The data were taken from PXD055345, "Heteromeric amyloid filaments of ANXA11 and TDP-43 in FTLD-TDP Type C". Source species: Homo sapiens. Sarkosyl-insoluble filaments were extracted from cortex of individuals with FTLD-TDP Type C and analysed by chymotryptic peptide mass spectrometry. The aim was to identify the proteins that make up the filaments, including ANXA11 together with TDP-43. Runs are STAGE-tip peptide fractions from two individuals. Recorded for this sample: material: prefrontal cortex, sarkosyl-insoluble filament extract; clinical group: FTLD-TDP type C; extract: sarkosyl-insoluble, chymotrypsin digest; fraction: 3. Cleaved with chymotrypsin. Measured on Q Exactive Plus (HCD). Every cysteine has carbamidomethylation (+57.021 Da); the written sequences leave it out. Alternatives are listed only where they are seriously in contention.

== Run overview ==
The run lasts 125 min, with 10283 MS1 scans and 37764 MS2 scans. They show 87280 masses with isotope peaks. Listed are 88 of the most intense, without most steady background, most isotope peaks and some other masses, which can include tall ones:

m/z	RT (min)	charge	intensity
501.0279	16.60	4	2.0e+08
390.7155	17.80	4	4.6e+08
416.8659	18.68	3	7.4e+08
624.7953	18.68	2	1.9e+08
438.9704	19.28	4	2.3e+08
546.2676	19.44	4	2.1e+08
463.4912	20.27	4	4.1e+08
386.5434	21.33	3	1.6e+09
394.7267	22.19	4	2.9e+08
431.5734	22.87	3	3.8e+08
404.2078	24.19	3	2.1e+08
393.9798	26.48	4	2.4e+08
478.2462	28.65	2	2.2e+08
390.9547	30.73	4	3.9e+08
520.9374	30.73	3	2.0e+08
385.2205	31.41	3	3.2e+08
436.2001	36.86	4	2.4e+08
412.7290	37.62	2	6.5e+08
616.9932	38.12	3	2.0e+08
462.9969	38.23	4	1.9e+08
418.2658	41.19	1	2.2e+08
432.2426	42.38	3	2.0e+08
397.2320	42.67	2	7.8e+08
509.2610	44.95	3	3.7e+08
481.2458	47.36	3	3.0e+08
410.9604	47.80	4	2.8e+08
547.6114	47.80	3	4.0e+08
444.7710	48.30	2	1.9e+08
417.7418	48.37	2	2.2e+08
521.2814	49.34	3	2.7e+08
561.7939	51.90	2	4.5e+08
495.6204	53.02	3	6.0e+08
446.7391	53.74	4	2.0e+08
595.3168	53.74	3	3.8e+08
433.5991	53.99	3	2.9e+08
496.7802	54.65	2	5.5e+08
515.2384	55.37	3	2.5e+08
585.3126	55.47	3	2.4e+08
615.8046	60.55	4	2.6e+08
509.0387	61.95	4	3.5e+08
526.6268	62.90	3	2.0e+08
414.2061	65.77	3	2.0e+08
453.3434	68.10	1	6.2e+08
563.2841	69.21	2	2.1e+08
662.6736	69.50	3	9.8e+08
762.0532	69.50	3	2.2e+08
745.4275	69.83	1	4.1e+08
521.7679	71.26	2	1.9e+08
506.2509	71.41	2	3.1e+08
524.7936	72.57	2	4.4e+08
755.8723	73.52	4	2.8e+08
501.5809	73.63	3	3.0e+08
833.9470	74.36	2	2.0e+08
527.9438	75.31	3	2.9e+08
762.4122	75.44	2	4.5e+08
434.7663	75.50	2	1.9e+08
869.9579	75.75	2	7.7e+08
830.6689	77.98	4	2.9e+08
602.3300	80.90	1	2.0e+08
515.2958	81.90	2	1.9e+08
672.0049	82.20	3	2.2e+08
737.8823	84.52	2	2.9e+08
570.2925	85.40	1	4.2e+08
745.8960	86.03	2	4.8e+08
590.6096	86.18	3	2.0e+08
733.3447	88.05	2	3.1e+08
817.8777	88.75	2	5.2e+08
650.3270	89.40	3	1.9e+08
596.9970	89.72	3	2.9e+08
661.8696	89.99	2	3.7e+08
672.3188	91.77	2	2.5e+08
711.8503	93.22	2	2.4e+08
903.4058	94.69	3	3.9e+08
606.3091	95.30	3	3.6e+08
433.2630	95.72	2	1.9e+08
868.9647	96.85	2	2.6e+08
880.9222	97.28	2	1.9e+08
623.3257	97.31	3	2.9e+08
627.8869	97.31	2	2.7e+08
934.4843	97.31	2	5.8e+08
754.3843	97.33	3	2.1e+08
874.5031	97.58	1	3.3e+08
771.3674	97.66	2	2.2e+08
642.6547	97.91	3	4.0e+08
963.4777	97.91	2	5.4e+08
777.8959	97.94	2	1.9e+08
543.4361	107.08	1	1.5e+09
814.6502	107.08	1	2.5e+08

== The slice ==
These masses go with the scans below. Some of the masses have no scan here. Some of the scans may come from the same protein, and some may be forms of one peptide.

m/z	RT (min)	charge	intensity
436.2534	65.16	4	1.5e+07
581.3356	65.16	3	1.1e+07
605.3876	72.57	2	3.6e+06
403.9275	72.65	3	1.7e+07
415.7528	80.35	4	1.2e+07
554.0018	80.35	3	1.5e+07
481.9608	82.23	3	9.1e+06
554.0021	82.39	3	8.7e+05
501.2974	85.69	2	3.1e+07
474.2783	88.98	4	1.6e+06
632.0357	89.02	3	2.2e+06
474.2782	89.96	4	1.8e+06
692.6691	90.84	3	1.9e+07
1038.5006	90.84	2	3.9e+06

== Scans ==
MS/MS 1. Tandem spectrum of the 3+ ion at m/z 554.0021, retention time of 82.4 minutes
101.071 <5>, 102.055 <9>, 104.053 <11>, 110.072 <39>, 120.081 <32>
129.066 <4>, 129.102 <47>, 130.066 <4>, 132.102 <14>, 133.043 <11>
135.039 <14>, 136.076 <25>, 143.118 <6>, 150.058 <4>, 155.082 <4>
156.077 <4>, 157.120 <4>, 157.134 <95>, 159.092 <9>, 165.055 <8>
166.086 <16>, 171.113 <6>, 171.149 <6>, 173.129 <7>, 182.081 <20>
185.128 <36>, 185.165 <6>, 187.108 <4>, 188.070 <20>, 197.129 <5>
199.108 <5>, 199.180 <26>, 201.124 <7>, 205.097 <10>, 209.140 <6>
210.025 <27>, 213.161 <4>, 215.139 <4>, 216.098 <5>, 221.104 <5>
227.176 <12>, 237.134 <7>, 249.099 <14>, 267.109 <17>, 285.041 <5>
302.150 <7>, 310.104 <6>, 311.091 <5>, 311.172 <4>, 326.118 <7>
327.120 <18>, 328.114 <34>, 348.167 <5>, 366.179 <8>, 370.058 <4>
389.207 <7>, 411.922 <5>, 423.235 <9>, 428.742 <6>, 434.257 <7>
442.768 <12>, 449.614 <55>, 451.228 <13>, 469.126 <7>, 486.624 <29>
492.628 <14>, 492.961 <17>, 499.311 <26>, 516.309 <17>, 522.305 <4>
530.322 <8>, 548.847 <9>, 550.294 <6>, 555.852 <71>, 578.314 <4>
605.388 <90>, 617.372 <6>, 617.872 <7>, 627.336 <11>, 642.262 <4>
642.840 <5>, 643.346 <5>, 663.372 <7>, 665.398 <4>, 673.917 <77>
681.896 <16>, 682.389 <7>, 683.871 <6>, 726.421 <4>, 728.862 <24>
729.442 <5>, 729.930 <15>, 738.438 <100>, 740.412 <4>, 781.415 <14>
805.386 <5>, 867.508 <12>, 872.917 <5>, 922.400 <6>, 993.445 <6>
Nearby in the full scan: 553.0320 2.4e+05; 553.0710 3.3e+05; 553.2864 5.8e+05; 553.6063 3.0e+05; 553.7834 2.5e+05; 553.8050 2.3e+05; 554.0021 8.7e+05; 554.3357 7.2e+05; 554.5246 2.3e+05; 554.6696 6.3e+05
ID: AIEHVIIPRIERTL 99%
Peak assignments:
y1 132.102
y7 2+ 442.768
y8 2+ 499.311
y9 2+ 555.852
y10 2+ 605.388
y11 2+ 673.917
y11 3+ 449.614
y12 2+ 738.438
y12 3+ 492.628
y13 3+ 530.322
b2 185.128
b4 451.228
b5 550.294
y2-H2O 215.139
y7-NH3 867.508
y7-NH3 2+ 434.257
y11-NH3 2+ 665.398
y12-NH3 2+ 729.930
a2 157.134
a4 423.235
a5 522.305
int VI-CO 185.165
int II-CO 199.180
int HV-CO 209.140
int VI 213.161
int II 227.176
int HV 237.134
int EH-H2O 249.099
int EH 267.109
int EHV-H2O 348.167
int EHV 366.179
immonium E 102.055
immonium H 110.072
y12 3+ 13C 492.961

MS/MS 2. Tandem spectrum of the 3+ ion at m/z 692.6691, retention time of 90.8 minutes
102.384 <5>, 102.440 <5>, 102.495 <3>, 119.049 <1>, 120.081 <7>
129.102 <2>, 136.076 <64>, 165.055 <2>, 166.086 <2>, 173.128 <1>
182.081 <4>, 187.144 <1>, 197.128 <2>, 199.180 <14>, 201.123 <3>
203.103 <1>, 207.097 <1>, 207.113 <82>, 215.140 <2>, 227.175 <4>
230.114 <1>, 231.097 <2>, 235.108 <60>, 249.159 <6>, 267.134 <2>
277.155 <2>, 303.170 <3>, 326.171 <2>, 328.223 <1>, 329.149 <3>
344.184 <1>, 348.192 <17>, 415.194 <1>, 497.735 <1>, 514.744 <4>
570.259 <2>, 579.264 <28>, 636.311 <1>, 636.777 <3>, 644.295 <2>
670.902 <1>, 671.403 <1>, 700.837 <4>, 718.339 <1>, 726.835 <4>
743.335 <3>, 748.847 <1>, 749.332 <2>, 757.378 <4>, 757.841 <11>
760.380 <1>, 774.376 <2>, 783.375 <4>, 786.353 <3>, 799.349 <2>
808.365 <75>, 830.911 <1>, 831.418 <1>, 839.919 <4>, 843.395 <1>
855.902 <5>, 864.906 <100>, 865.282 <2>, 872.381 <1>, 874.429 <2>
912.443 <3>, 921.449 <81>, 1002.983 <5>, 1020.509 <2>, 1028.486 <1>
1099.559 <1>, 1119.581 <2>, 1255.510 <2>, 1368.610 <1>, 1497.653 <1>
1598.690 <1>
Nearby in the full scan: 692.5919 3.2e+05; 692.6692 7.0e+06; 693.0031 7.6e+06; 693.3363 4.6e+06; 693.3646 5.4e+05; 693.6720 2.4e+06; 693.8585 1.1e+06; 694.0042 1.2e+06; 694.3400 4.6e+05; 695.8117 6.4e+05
ID: AYIITELDEREREEFY 99%
Peak assignments:
y1 182.081
y2 329.149
y5 743.335
y6 872.381
y7 1028.486
y7 2+ 514.744
y8 2+ 579.264
y9 2+ 636.777
y11 2+ 757.841
y12 2+ 808.365
y13 2+ 864.906
y14 2+ 921.449
y15 2+ 1002.983
b2 235.108
b3 348.192
b14 2+ 874.429
y8-H2O 2+ 570.259
y10-NH3 1368.610
y11-NH3 1497.653
y11-NH3 2+ 749.332
y12-NH3 1598.690
y13-H2O 2+ 855.902
y14-H2O 2+ 912.443
a2 207.113
int IT-CO 187.144
int IT-H2O 197.128
int II-CO 199.180
int TE-CO 203.103
int IT 215.140
int II 227.175
int TE 231.097
int YI-CO 249.159
int YI 277.155
int ITE-H2O 326.171
int IIT 328.223
int ITE 344.184
int ERE 415.194
immonium F 120.081
immonium Y 136.076

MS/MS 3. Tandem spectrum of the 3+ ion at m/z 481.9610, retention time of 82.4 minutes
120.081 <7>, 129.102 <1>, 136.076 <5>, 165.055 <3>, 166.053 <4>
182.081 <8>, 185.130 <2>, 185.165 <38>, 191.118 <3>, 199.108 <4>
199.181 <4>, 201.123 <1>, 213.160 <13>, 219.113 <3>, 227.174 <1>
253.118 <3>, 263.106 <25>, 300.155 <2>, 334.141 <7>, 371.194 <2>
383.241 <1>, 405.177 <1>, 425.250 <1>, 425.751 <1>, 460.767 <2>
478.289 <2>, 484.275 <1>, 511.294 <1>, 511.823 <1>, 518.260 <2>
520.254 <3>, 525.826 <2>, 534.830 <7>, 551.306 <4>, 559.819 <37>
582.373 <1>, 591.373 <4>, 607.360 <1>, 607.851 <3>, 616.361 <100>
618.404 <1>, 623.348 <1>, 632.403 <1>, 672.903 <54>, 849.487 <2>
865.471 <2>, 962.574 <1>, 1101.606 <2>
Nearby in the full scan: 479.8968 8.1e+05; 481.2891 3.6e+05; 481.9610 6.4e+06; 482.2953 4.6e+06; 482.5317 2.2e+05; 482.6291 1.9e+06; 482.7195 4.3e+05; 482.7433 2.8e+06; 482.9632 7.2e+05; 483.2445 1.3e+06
ID: VIIPRIERTLAY 99%
Peak assignments:
y1 182.081
y2 253.118
y5 623.348
y7 865.471
y8 2+ 511.294
y9 2+ 559.819
y10 2+ 616.361
y11 2+ 672.903
b2 213.160
y9-NH3 1101.606
y9-NH3 2+ 551.306
y10-H2O 2+ 607.360
y10-NH3 2+ 607.851
a2 185.165
int LA 185.130
int II-CO 199.181
int II 227.174
immonium Y 136.076

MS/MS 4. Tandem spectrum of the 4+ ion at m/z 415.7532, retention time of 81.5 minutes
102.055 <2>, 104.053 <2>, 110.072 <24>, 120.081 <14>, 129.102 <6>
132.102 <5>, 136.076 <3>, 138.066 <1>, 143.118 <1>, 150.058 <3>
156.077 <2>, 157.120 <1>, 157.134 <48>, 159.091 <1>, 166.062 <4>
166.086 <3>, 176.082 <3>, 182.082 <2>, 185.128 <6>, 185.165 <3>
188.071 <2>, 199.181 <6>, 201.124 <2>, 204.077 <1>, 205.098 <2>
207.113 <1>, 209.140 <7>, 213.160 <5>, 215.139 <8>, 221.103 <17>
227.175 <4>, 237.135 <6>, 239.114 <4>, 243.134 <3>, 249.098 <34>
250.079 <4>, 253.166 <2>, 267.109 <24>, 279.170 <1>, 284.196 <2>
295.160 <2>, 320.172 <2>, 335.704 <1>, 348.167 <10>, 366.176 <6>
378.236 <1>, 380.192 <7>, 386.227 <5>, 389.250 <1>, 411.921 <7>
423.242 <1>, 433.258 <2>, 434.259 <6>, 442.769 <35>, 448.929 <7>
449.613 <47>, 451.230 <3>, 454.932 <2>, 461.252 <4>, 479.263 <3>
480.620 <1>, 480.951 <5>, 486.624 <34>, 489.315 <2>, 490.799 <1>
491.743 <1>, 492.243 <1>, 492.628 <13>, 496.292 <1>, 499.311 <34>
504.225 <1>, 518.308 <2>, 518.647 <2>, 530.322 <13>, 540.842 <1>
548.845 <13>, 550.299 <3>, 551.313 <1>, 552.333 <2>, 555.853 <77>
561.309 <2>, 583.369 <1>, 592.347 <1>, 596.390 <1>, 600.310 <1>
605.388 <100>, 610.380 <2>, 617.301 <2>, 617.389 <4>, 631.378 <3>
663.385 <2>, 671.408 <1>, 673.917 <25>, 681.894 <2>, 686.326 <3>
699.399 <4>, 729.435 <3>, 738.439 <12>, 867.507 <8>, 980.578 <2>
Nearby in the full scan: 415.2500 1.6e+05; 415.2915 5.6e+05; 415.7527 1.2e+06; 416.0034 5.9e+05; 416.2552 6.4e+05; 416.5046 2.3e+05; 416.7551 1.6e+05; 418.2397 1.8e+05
Same neutral mass as scan 1, in a different charge state. Shared peaks include scan 1's y8 2+, y9 2+, y10 2+, y11 2+, y11 3+, y12 2+, y12 3+ and y13 3+.
ID: AIEHVIIPRIERTL 99%
Peak assignments:
y1 132.102
y3 389.250
y5 631.378
y7 2+ 442.769
y8 2+ 499.311
y9 2+ 555.853
y10 2+ 605.388
y11 2+ 673.917
y11 3+ 449.613
y12 2+ 738.439
y12 3+ 492.628
y13 3+ 530.322
b2 185.128
b4 451.230
b5 550.299
b6 663.385
y2-H2O 215.139
y7-NH3 867.507
y7-NH3 2+ 434.259
y8-NH3 2+ 490.799
y12-H2O 2+ 729.435
a2 157.134
int VI-CO 185.165
int II-CO 199.181
int HV-CO 209.140
int VI 213.160
int II 227.175
int HV 237.135
int EH-CO 239.114
int IE 243.134
int EH-H2O 249.098
int EH 267.109
int EHV-H2O 348.167
int EHV 366.176
int IEH 380.192
int IEHV 479.263
immonium E 102.055
immonium H 110.072

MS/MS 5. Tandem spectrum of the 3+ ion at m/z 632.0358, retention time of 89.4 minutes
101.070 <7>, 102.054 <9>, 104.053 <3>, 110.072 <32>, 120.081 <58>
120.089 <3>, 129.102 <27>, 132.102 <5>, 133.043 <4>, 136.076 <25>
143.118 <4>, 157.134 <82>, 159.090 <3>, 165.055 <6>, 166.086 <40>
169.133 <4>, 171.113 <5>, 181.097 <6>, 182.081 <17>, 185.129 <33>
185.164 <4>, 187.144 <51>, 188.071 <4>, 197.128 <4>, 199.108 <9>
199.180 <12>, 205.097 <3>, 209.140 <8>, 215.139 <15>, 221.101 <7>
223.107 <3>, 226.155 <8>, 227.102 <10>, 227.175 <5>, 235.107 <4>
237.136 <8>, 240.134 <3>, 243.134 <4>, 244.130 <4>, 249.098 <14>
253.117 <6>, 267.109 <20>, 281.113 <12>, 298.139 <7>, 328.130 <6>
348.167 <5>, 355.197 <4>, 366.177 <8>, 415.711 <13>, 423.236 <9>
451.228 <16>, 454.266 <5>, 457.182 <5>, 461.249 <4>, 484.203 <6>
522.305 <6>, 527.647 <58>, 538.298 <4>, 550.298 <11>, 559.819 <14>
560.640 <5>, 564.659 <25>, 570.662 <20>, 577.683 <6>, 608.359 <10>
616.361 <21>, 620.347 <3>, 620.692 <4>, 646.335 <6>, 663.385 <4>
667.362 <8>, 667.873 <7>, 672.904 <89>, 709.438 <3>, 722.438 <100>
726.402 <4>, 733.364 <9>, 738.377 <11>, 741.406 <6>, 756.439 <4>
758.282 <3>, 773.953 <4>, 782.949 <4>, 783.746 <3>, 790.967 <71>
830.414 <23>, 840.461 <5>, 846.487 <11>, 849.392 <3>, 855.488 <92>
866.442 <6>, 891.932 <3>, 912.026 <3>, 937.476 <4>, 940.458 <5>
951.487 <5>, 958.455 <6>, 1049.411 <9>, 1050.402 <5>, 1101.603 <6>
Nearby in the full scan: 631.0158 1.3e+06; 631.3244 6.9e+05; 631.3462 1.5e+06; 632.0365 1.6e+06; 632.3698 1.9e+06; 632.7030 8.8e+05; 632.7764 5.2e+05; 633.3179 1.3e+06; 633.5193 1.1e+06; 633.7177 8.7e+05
Against scan 1, this peptide measures about 234.10 Da heavier. Recurring here: scan 1's b2, b4 and b5. Shifted by that mass, divided by the ion's charge: scan 1's y7 2+ to 559.819 (y9 2+ here), y8 2+ to 616.361 (y10 2+ here), y9 2+ to 672.904 (y11 2+ here), y10 2+ to 722.438 (y12 2+ here), y11 2+ to 790.967 (y13 2+ here).
ID: AIEHVIIPRIERTLAY 99%
Peak assignments:
y1 182.081
y2 253.117
y9 2+ 559.819
y10 2+ 616.361
y11 2+ 672.904
y12 2+ 722.438
y13 2+ 790.967
y13 3+ 527.647
y14 2+ 855.488
y14 3+ 570.662
y15 2+ 912.026
y15 3+ 608.359
b2 185.129
b4 451.228
b5 550.298
b6 663.385
y2-H2O 235.107
y9-NH3 1101.603
y14-H2O 2+ 846.487
b13-NH3 2+ 756.439
a2 157.134
a4 423.236
a5 522.305
int TL-CO 187.144
int TL-H2O 197.128
int II-CO 199.180
int HV-CO 209.140
int TL 215.139
int II 227.175
int HV 237.136
int IE 243.134
int EH-H2O 249.098
int EH 267.109
int EHV-H2O 348.167
int EHV 366.177
immonium E 102.054
immonium H 110.072
immonium Y 136.076

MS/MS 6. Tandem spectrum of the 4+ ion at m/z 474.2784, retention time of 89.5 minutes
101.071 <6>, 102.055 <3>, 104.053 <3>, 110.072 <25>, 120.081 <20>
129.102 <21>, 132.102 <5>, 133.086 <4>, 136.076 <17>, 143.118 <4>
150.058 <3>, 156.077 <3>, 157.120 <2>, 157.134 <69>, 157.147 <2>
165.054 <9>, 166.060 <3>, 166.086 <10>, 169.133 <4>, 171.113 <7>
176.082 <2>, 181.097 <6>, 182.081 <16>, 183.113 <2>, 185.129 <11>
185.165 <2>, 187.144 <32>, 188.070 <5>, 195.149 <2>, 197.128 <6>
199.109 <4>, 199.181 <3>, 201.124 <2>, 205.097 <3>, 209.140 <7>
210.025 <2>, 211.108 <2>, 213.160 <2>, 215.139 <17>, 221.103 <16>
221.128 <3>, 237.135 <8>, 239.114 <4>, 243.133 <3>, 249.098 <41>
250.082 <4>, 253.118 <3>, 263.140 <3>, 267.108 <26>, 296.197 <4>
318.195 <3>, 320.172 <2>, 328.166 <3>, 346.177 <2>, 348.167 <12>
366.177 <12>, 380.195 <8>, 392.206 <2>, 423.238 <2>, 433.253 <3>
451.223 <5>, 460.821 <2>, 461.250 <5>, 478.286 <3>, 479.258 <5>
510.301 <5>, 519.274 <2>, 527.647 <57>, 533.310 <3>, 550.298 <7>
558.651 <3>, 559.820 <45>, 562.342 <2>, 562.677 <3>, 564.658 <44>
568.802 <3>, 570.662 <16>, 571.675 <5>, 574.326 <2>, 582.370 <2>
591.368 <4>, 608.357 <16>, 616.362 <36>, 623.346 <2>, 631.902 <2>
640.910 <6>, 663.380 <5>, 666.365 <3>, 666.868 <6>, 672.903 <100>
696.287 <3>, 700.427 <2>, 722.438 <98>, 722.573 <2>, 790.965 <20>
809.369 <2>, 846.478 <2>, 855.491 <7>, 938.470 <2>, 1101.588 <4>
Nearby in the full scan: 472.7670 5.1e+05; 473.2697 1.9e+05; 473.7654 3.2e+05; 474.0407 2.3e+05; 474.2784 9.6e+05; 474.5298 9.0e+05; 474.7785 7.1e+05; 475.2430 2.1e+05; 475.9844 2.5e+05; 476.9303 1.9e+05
Same neutral mass as scan 5, in a different charge state and at about the same time. Recurring here: that scan's y10 2+, y11 2+, y12 2+, y13 2+, y13 3+, y14 2+, y14 3+ and y15 3+.
ID: AIEHVIIPRIERTLAY 99%
Peak assignments:
y1 182.081
y2 253.118
y5 623.346
y9 2+ 559.820
y10 2+ 616.362
y11 2+ 672.903
y12 2+ 722.438
y13 2+ 790.965
y13 3+ 527.647
y14 2+ 855.491
y14 3+ 570.662
y15 3+ 608.357
b2 185.129
b5 550.298
b6 663.380
b13 3+ 510.301
b15 3+ 571.675
y14-H2O 2+ 846.478
a2 157.134
int VI-CO 185.165
int TL-CO 187.144
int TL-H2O 197.128
int HV-CO 209.140
int VI 213.160
int TL 215.139
int HV 237.135
int EH-CO 239.114
int IE 243.133
int EH-H2O 249.098
int EH 267.108
int EHV-H2O 348.167
int EHV 366.177
int IEH 380.195
int IEHV 479.258
immonium E 102.055
immonium H 110.072
immonium Y 136.076

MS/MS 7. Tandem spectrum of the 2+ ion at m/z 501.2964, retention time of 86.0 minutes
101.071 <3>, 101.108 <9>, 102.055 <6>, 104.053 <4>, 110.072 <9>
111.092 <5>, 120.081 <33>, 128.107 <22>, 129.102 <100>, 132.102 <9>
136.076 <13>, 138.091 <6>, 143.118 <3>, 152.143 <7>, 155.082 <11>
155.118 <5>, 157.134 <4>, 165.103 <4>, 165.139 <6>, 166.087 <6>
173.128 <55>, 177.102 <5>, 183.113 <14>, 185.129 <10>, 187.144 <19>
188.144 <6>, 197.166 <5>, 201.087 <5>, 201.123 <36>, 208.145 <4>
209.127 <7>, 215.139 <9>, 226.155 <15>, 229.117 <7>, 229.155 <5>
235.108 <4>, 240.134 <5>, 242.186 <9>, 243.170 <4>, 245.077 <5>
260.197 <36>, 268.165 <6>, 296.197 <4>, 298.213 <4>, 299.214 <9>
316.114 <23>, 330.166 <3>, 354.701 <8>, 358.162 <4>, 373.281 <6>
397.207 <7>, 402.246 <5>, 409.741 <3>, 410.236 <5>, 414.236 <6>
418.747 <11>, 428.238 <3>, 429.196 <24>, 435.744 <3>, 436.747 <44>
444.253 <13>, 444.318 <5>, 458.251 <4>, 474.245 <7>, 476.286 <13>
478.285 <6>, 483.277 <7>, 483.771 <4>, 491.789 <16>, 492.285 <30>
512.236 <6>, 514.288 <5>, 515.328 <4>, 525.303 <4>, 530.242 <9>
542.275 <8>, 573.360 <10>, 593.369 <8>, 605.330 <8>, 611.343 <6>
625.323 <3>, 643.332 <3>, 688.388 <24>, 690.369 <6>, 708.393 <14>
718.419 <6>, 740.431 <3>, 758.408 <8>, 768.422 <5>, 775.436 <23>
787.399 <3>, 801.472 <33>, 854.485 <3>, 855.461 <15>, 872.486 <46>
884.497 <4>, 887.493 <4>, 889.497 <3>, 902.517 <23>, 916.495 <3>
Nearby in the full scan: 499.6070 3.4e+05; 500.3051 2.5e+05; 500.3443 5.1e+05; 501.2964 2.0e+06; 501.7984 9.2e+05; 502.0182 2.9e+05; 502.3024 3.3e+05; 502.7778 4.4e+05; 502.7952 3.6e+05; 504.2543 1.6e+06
ID: VTLDEAIKI 99%
Peak assignments:
y1 132.102
y2 260.197
y3 373.281
y4 444.318
y5 573.360
y6 688.388
y7 801.472
y8 902.517
b2 201.123
y2-H2O 242.186
y2-NH3 243.170
b2-H2O 183.113
b3-H2O 296.197
a2 173.128
int DEA 316.114
int TLD 330.166
int LDE 358.162
int LDEA 429.196
immonium K 101.108
immonium E 102.055

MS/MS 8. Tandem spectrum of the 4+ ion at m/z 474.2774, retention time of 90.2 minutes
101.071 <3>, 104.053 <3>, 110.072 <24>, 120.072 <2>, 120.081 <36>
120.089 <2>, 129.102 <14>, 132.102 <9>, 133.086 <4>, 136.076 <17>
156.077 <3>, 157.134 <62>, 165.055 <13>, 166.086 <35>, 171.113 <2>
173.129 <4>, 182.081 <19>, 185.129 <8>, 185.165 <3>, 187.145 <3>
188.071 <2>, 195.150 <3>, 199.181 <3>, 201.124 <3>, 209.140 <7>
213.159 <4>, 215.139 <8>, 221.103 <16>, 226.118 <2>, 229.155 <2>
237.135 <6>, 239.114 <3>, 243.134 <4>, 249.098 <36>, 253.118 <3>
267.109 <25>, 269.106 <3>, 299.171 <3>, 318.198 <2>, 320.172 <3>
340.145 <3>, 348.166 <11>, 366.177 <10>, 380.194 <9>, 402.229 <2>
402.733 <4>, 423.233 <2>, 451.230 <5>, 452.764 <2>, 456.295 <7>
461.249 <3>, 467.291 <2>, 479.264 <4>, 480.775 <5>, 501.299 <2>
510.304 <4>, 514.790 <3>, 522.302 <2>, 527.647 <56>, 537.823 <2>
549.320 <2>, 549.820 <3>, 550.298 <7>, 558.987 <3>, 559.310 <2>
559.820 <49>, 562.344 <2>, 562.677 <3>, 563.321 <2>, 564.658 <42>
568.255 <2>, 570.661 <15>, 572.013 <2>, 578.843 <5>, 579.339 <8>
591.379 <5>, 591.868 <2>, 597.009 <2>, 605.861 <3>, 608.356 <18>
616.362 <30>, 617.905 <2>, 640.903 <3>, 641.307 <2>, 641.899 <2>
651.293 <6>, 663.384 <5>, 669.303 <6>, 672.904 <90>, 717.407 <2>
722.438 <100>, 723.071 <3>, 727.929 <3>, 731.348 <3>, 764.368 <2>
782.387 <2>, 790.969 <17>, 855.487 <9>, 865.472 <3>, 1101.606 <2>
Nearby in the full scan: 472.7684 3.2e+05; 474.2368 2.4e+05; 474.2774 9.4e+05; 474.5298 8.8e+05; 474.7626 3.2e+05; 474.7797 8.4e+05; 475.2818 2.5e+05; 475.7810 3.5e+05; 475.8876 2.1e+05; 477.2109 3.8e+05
The same precursor as scan 6. Recurring here: scan 6's y10 2+, y11 2+, y12 2+, y13 2+, y13 3+, y14 2+, y14 3+ and y15 3+.
ID: AIEHVIIPRIERTLAY 99%
Peak assignments:
y1 182.081
y2 253.118
y7 865.472
y9 2+ 559.820
y10 2+ 616.362
y11 2+ 672.904
y12 2+ 722.438
y13 2+ 790.969
y13 3+ 527.647
y14 2+ 855.487
y14 3+ 570.661
y15 3+ 608.356
b2 185.129
b4 451.230
b4 2+ 226.118
b5 550.298
b6 663.384
b13 3+ 510.304
y9-NH3 1101.606
a2 157.134
a4 423.233
a5 522.302
int VI-CO 185.165
int TL-CO 187.145
int HV-CO 209.140
int VI 213.159
int TL 215.139
int HV 237.135
int EH-CO 239.114
int IE 243.134
int EH-H2O 249.098
int EH 267.109
int EHV-H2O 348.166
int EHV 366.177
int IEH 380.194
int IEHV 479.264
immonium H 110.072
immonium Y 136.076

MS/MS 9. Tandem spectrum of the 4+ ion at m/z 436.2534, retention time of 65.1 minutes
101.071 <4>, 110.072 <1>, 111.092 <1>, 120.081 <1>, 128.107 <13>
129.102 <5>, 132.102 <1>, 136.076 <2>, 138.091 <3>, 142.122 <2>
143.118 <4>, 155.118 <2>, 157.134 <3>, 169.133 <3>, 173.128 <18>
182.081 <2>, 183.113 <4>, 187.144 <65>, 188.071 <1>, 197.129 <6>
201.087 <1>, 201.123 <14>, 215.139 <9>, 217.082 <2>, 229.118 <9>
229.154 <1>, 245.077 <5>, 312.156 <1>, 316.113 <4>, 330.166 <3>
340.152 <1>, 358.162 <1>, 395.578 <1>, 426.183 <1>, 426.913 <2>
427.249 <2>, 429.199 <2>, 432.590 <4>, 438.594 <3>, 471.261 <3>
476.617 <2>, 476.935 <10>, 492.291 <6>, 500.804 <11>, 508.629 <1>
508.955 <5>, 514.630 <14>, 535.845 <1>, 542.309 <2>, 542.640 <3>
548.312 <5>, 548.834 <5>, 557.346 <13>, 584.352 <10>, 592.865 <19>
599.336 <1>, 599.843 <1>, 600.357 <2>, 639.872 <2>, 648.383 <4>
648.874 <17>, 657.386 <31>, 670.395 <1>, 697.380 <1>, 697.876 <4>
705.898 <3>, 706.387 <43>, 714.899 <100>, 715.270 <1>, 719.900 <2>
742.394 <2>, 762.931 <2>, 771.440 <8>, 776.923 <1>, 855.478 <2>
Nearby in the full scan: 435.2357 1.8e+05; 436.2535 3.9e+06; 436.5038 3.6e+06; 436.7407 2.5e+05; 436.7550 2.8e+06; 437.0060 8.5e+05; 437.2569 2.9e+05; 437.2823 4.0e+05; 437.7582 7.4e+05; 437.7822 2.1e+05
ID: VTLDEAIKITNRRVN 99%
Peak assignments:
y8 2+ 500.804
y9 2+ 557.346
y10 2+ 592.865
y10 3+ 395.578
y11 2+ 657.386
y11 3+ 438.594
y12 2+ 714.899
y12 3+ 476.935
y13 2+ 771.440
y13 3+ 514.630
y14 3+ 548.312
b2 201.123
b7 742.394
b9 2+ 492.291
b11 2+ 599.843
y7-NH3 855.478
y9-NH3 2+ 548.834
y10-NH3 2+ 584.352
y11-H2O 2+ 648.383
y11-NH3 2+ 648.874
y12-H2O 2+ 705.898
y12-NH3 2+ 706.387
y13-NH3 2+ 762.931
b2-H2O 183.113
a2 173.128
int TL-CO 187.144
int TL-H2O 197.129
int EA 201.087
int TL 215.139
int DE-CO 217.082
int LD 229.118
int DE 245.077
int TLD-H2O 312.156
int DEA 316.113
int TLD 330.166
int LDE-H2O 340.152
int LDE 358.162
int NRR 427.249
int LDEA 429.199

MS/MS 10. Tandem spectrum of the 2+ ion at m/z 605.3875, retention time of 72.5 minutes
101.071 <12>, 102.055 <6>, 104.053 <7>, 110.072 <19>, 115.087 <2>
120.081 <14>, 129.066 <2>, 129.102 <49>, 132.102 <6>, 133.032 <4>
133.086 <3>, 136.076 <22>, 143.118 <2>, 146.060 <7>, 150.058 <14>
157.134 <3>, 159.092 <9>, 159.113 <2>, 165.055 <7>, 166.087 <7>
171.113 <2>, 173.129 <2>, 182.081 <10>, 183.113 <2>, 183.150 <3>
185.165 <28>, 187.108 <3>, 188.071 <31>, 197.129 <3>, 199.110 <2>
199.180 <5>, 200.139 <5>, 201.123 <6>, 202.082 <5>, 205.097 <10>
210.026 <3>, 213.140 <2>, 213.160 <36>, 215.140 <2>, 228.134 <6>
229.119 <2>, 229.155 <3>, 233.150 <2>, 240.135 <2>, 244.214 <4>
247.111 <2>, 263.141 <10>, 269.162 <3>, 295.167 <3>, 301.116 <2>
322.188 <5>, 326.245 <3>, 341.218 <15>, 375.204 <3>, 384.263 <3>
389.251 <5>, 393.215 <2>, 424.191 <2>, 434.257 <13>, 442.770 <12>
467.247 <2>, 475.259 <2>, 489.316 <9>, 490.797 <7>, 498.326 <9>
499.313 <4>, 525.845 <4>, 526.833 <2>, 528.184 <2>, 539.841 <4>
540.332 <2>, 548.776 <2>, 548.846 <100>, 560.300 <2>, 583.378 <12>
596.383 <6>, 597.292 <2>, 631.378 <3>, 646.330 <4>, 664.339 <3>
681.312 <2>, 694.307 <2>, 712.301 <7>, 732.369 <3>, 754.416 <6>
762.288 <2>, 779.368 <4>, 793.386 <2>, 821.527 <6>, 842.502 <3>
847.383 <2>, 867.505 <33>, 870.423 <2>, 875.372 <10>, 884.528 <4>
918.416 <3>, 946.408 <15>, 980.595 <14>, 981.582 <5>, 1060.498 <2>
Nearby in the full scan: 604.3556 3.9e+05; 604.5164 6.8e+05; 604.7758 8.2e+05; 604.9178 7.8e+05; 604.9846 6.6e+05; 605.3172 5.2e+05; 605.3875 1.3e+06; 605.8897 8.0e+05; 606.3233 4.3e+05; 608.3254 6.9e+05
Compared with scan 3, this peptide measures about 234.10 Da lighter. Recurring here: that scan's b2. Moved by the same mass, divided by the ion's charge: that scan's y5 to 389.251 (y3 here), y7 to 631.378 (y5 here), y9 2+ to 442.770 (y7 2+ here), y10 2+ to 499.313 (y8 2+ here).
ID: VIIPRIERTL 98%
Peak assignments:
y1 132.102
y2 233.150
y3 389.251
y5 631.378
y7 884.528
y7 2+ 442.770
y8 2+ 499.313
b2 213.160
b3 326.245
b7 821.527
b8 2+ 489.316
b9 2+ 539.841
y2-H2O 215.140
y7-NH3 867.505
y7-NH3 2+ 434.257
y8-NH3 980.595
y8-NH3 2+ 490.797
a2 185.165
p-H2O 2+ 596.383
immonium E 102.055

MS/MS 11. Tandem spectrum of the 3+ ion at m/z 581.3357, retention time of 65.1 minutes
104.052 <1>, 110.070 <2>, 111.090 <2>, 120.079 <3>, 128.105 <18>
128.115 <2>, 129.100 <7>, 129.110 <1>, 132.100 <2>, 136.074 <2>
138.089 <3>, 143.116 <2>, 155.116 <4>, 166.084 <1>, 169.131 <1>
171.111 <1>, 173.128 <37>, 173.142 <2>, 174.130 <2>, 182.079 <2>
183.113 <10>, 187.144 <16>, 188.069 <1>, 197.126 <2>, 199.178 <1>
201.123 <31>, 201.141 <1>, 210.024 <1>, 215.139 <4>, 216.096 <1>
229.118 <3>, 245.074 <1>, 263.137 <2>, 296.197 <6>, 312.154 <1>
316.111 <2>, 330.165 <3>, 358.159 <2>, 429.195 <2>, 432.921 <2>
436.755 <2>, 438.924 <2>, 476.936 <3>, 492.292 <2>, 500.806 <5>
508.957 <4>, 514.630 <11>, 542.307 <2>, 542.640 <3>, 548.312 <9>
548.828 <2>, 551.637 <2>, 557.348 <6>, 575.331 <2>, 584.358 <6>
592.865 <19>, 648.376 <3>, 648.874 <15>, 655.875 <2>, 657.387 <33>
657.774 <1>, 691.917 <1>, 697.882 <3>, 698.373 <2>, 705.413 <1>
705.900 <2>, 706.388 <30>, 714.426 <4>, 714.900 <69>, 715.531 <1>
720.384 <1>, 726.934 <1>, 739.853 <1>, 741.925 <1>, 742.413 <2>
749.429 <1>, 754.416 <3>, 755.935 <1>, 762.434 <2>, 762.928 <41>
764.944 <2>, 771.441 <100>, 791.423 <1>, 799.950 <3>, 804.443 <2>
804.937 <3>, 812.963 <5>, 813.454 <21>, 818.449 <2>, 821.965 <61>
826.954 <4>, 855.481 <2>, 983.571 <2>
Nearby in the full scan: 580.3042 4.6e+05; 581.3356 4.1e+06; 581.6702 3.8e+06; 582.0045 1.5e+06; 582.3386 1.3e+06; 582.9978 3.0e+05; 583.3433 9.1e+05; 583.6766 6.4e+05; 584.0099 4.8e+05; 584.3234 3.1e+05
The same neutral mass as scan 9, in a different charge state and at about the same time. Shared peaks include that scan's y9 2+, y10 2+, y11 2+, y12 2+, y12 3+, y13 2+, y13 3+ and y14 3+.
ID: VTLDEAIKITNRRVN 99%
Peak assignments:
y7 2+ 436.755
y8 2+ 500.806
y9 2+ 557.348
y10 2+ 592.865
y11 2+ 657.387
y12 2+ 714.900
y12 3+ 476.936
y13 2+ 771.441
y13 3+ 514.630
y14 2+ 821.965
y14 3+ 548.312
b2 201.123
b9 983.571
b9 2+ 492.292
b13 2+ 755.935
y7-NH3 855.481
y9-NH3 2+ 548.828
y10-NH3 2+ 584.358
y11-H2O 2+ 648.376
y11-NH3 2+ 648.874
y12-H2O 2+ 705.900
y12-NH3 2+ 706.388
y13-H2O 2+ 762.434
y13-NH3 2+ 762.928
y14-H2O 2+ 812.963
y14-NH3 2+ 813.454
b2-H2O 183.113
b3-H2O 296.197
a2 173.128
p-H2O 3+ 575.331
int TL-CO 187.144
int TL 215.139
int LD 229.118
int TLD-H2O 312.154
int DEA 316.111
int TLD 330.165
int LDE 358.159
int LDEA 429.195
a2 13C 174.130

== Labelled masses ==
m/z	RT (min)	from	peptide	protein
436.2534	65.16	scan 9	VTLDEAIKITNRRVN	ATP6V1D
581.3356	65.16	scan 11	VTLDEAIKITNRRVN	ATP6V1D
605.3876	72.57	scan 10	VIIPRIERTL	ATP6V1D
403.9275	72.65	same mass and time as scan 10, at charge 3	VIIPRIERTL	ATP6V1D
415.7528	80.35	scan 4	AIEHVIIPRIERTL	ATP6V1D
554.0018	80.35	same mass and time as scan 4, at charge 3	AIEHVIIPRIERTL	ATP6V1D
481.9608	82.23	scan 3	VIIPRIERTLAY	ATP6V1D
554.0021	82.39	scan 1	AIEHVIIPRIERTL	ATP6V1D
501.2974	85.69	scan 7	VTLDEAIKI	ATP6V1D
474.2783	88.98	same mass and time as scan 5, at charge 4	AIEHVIIPRIERTLAY	ATP6V1D
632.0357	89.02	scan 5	AIEHVIIPRIERTLAY	ATP6V1D
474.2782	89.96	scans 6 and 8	AIEHVIIPRIERTLAY	ATP6V1D
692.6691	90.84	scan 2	AYIITELDEREREEFY	ATP6V1D
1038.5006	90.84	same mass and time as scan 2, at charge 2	AYIITELDEREREEFY	ATP6V1D

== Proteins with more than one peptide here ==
- Scans 1, 2, 3, 4, 5, 6, 7, 8, 9, 10 and 11: 7 peptides of V-type proton ATPase subunit D (ATP6V1D, Q9Y5K8). These scans cover residues 156-200 of its 247 residues.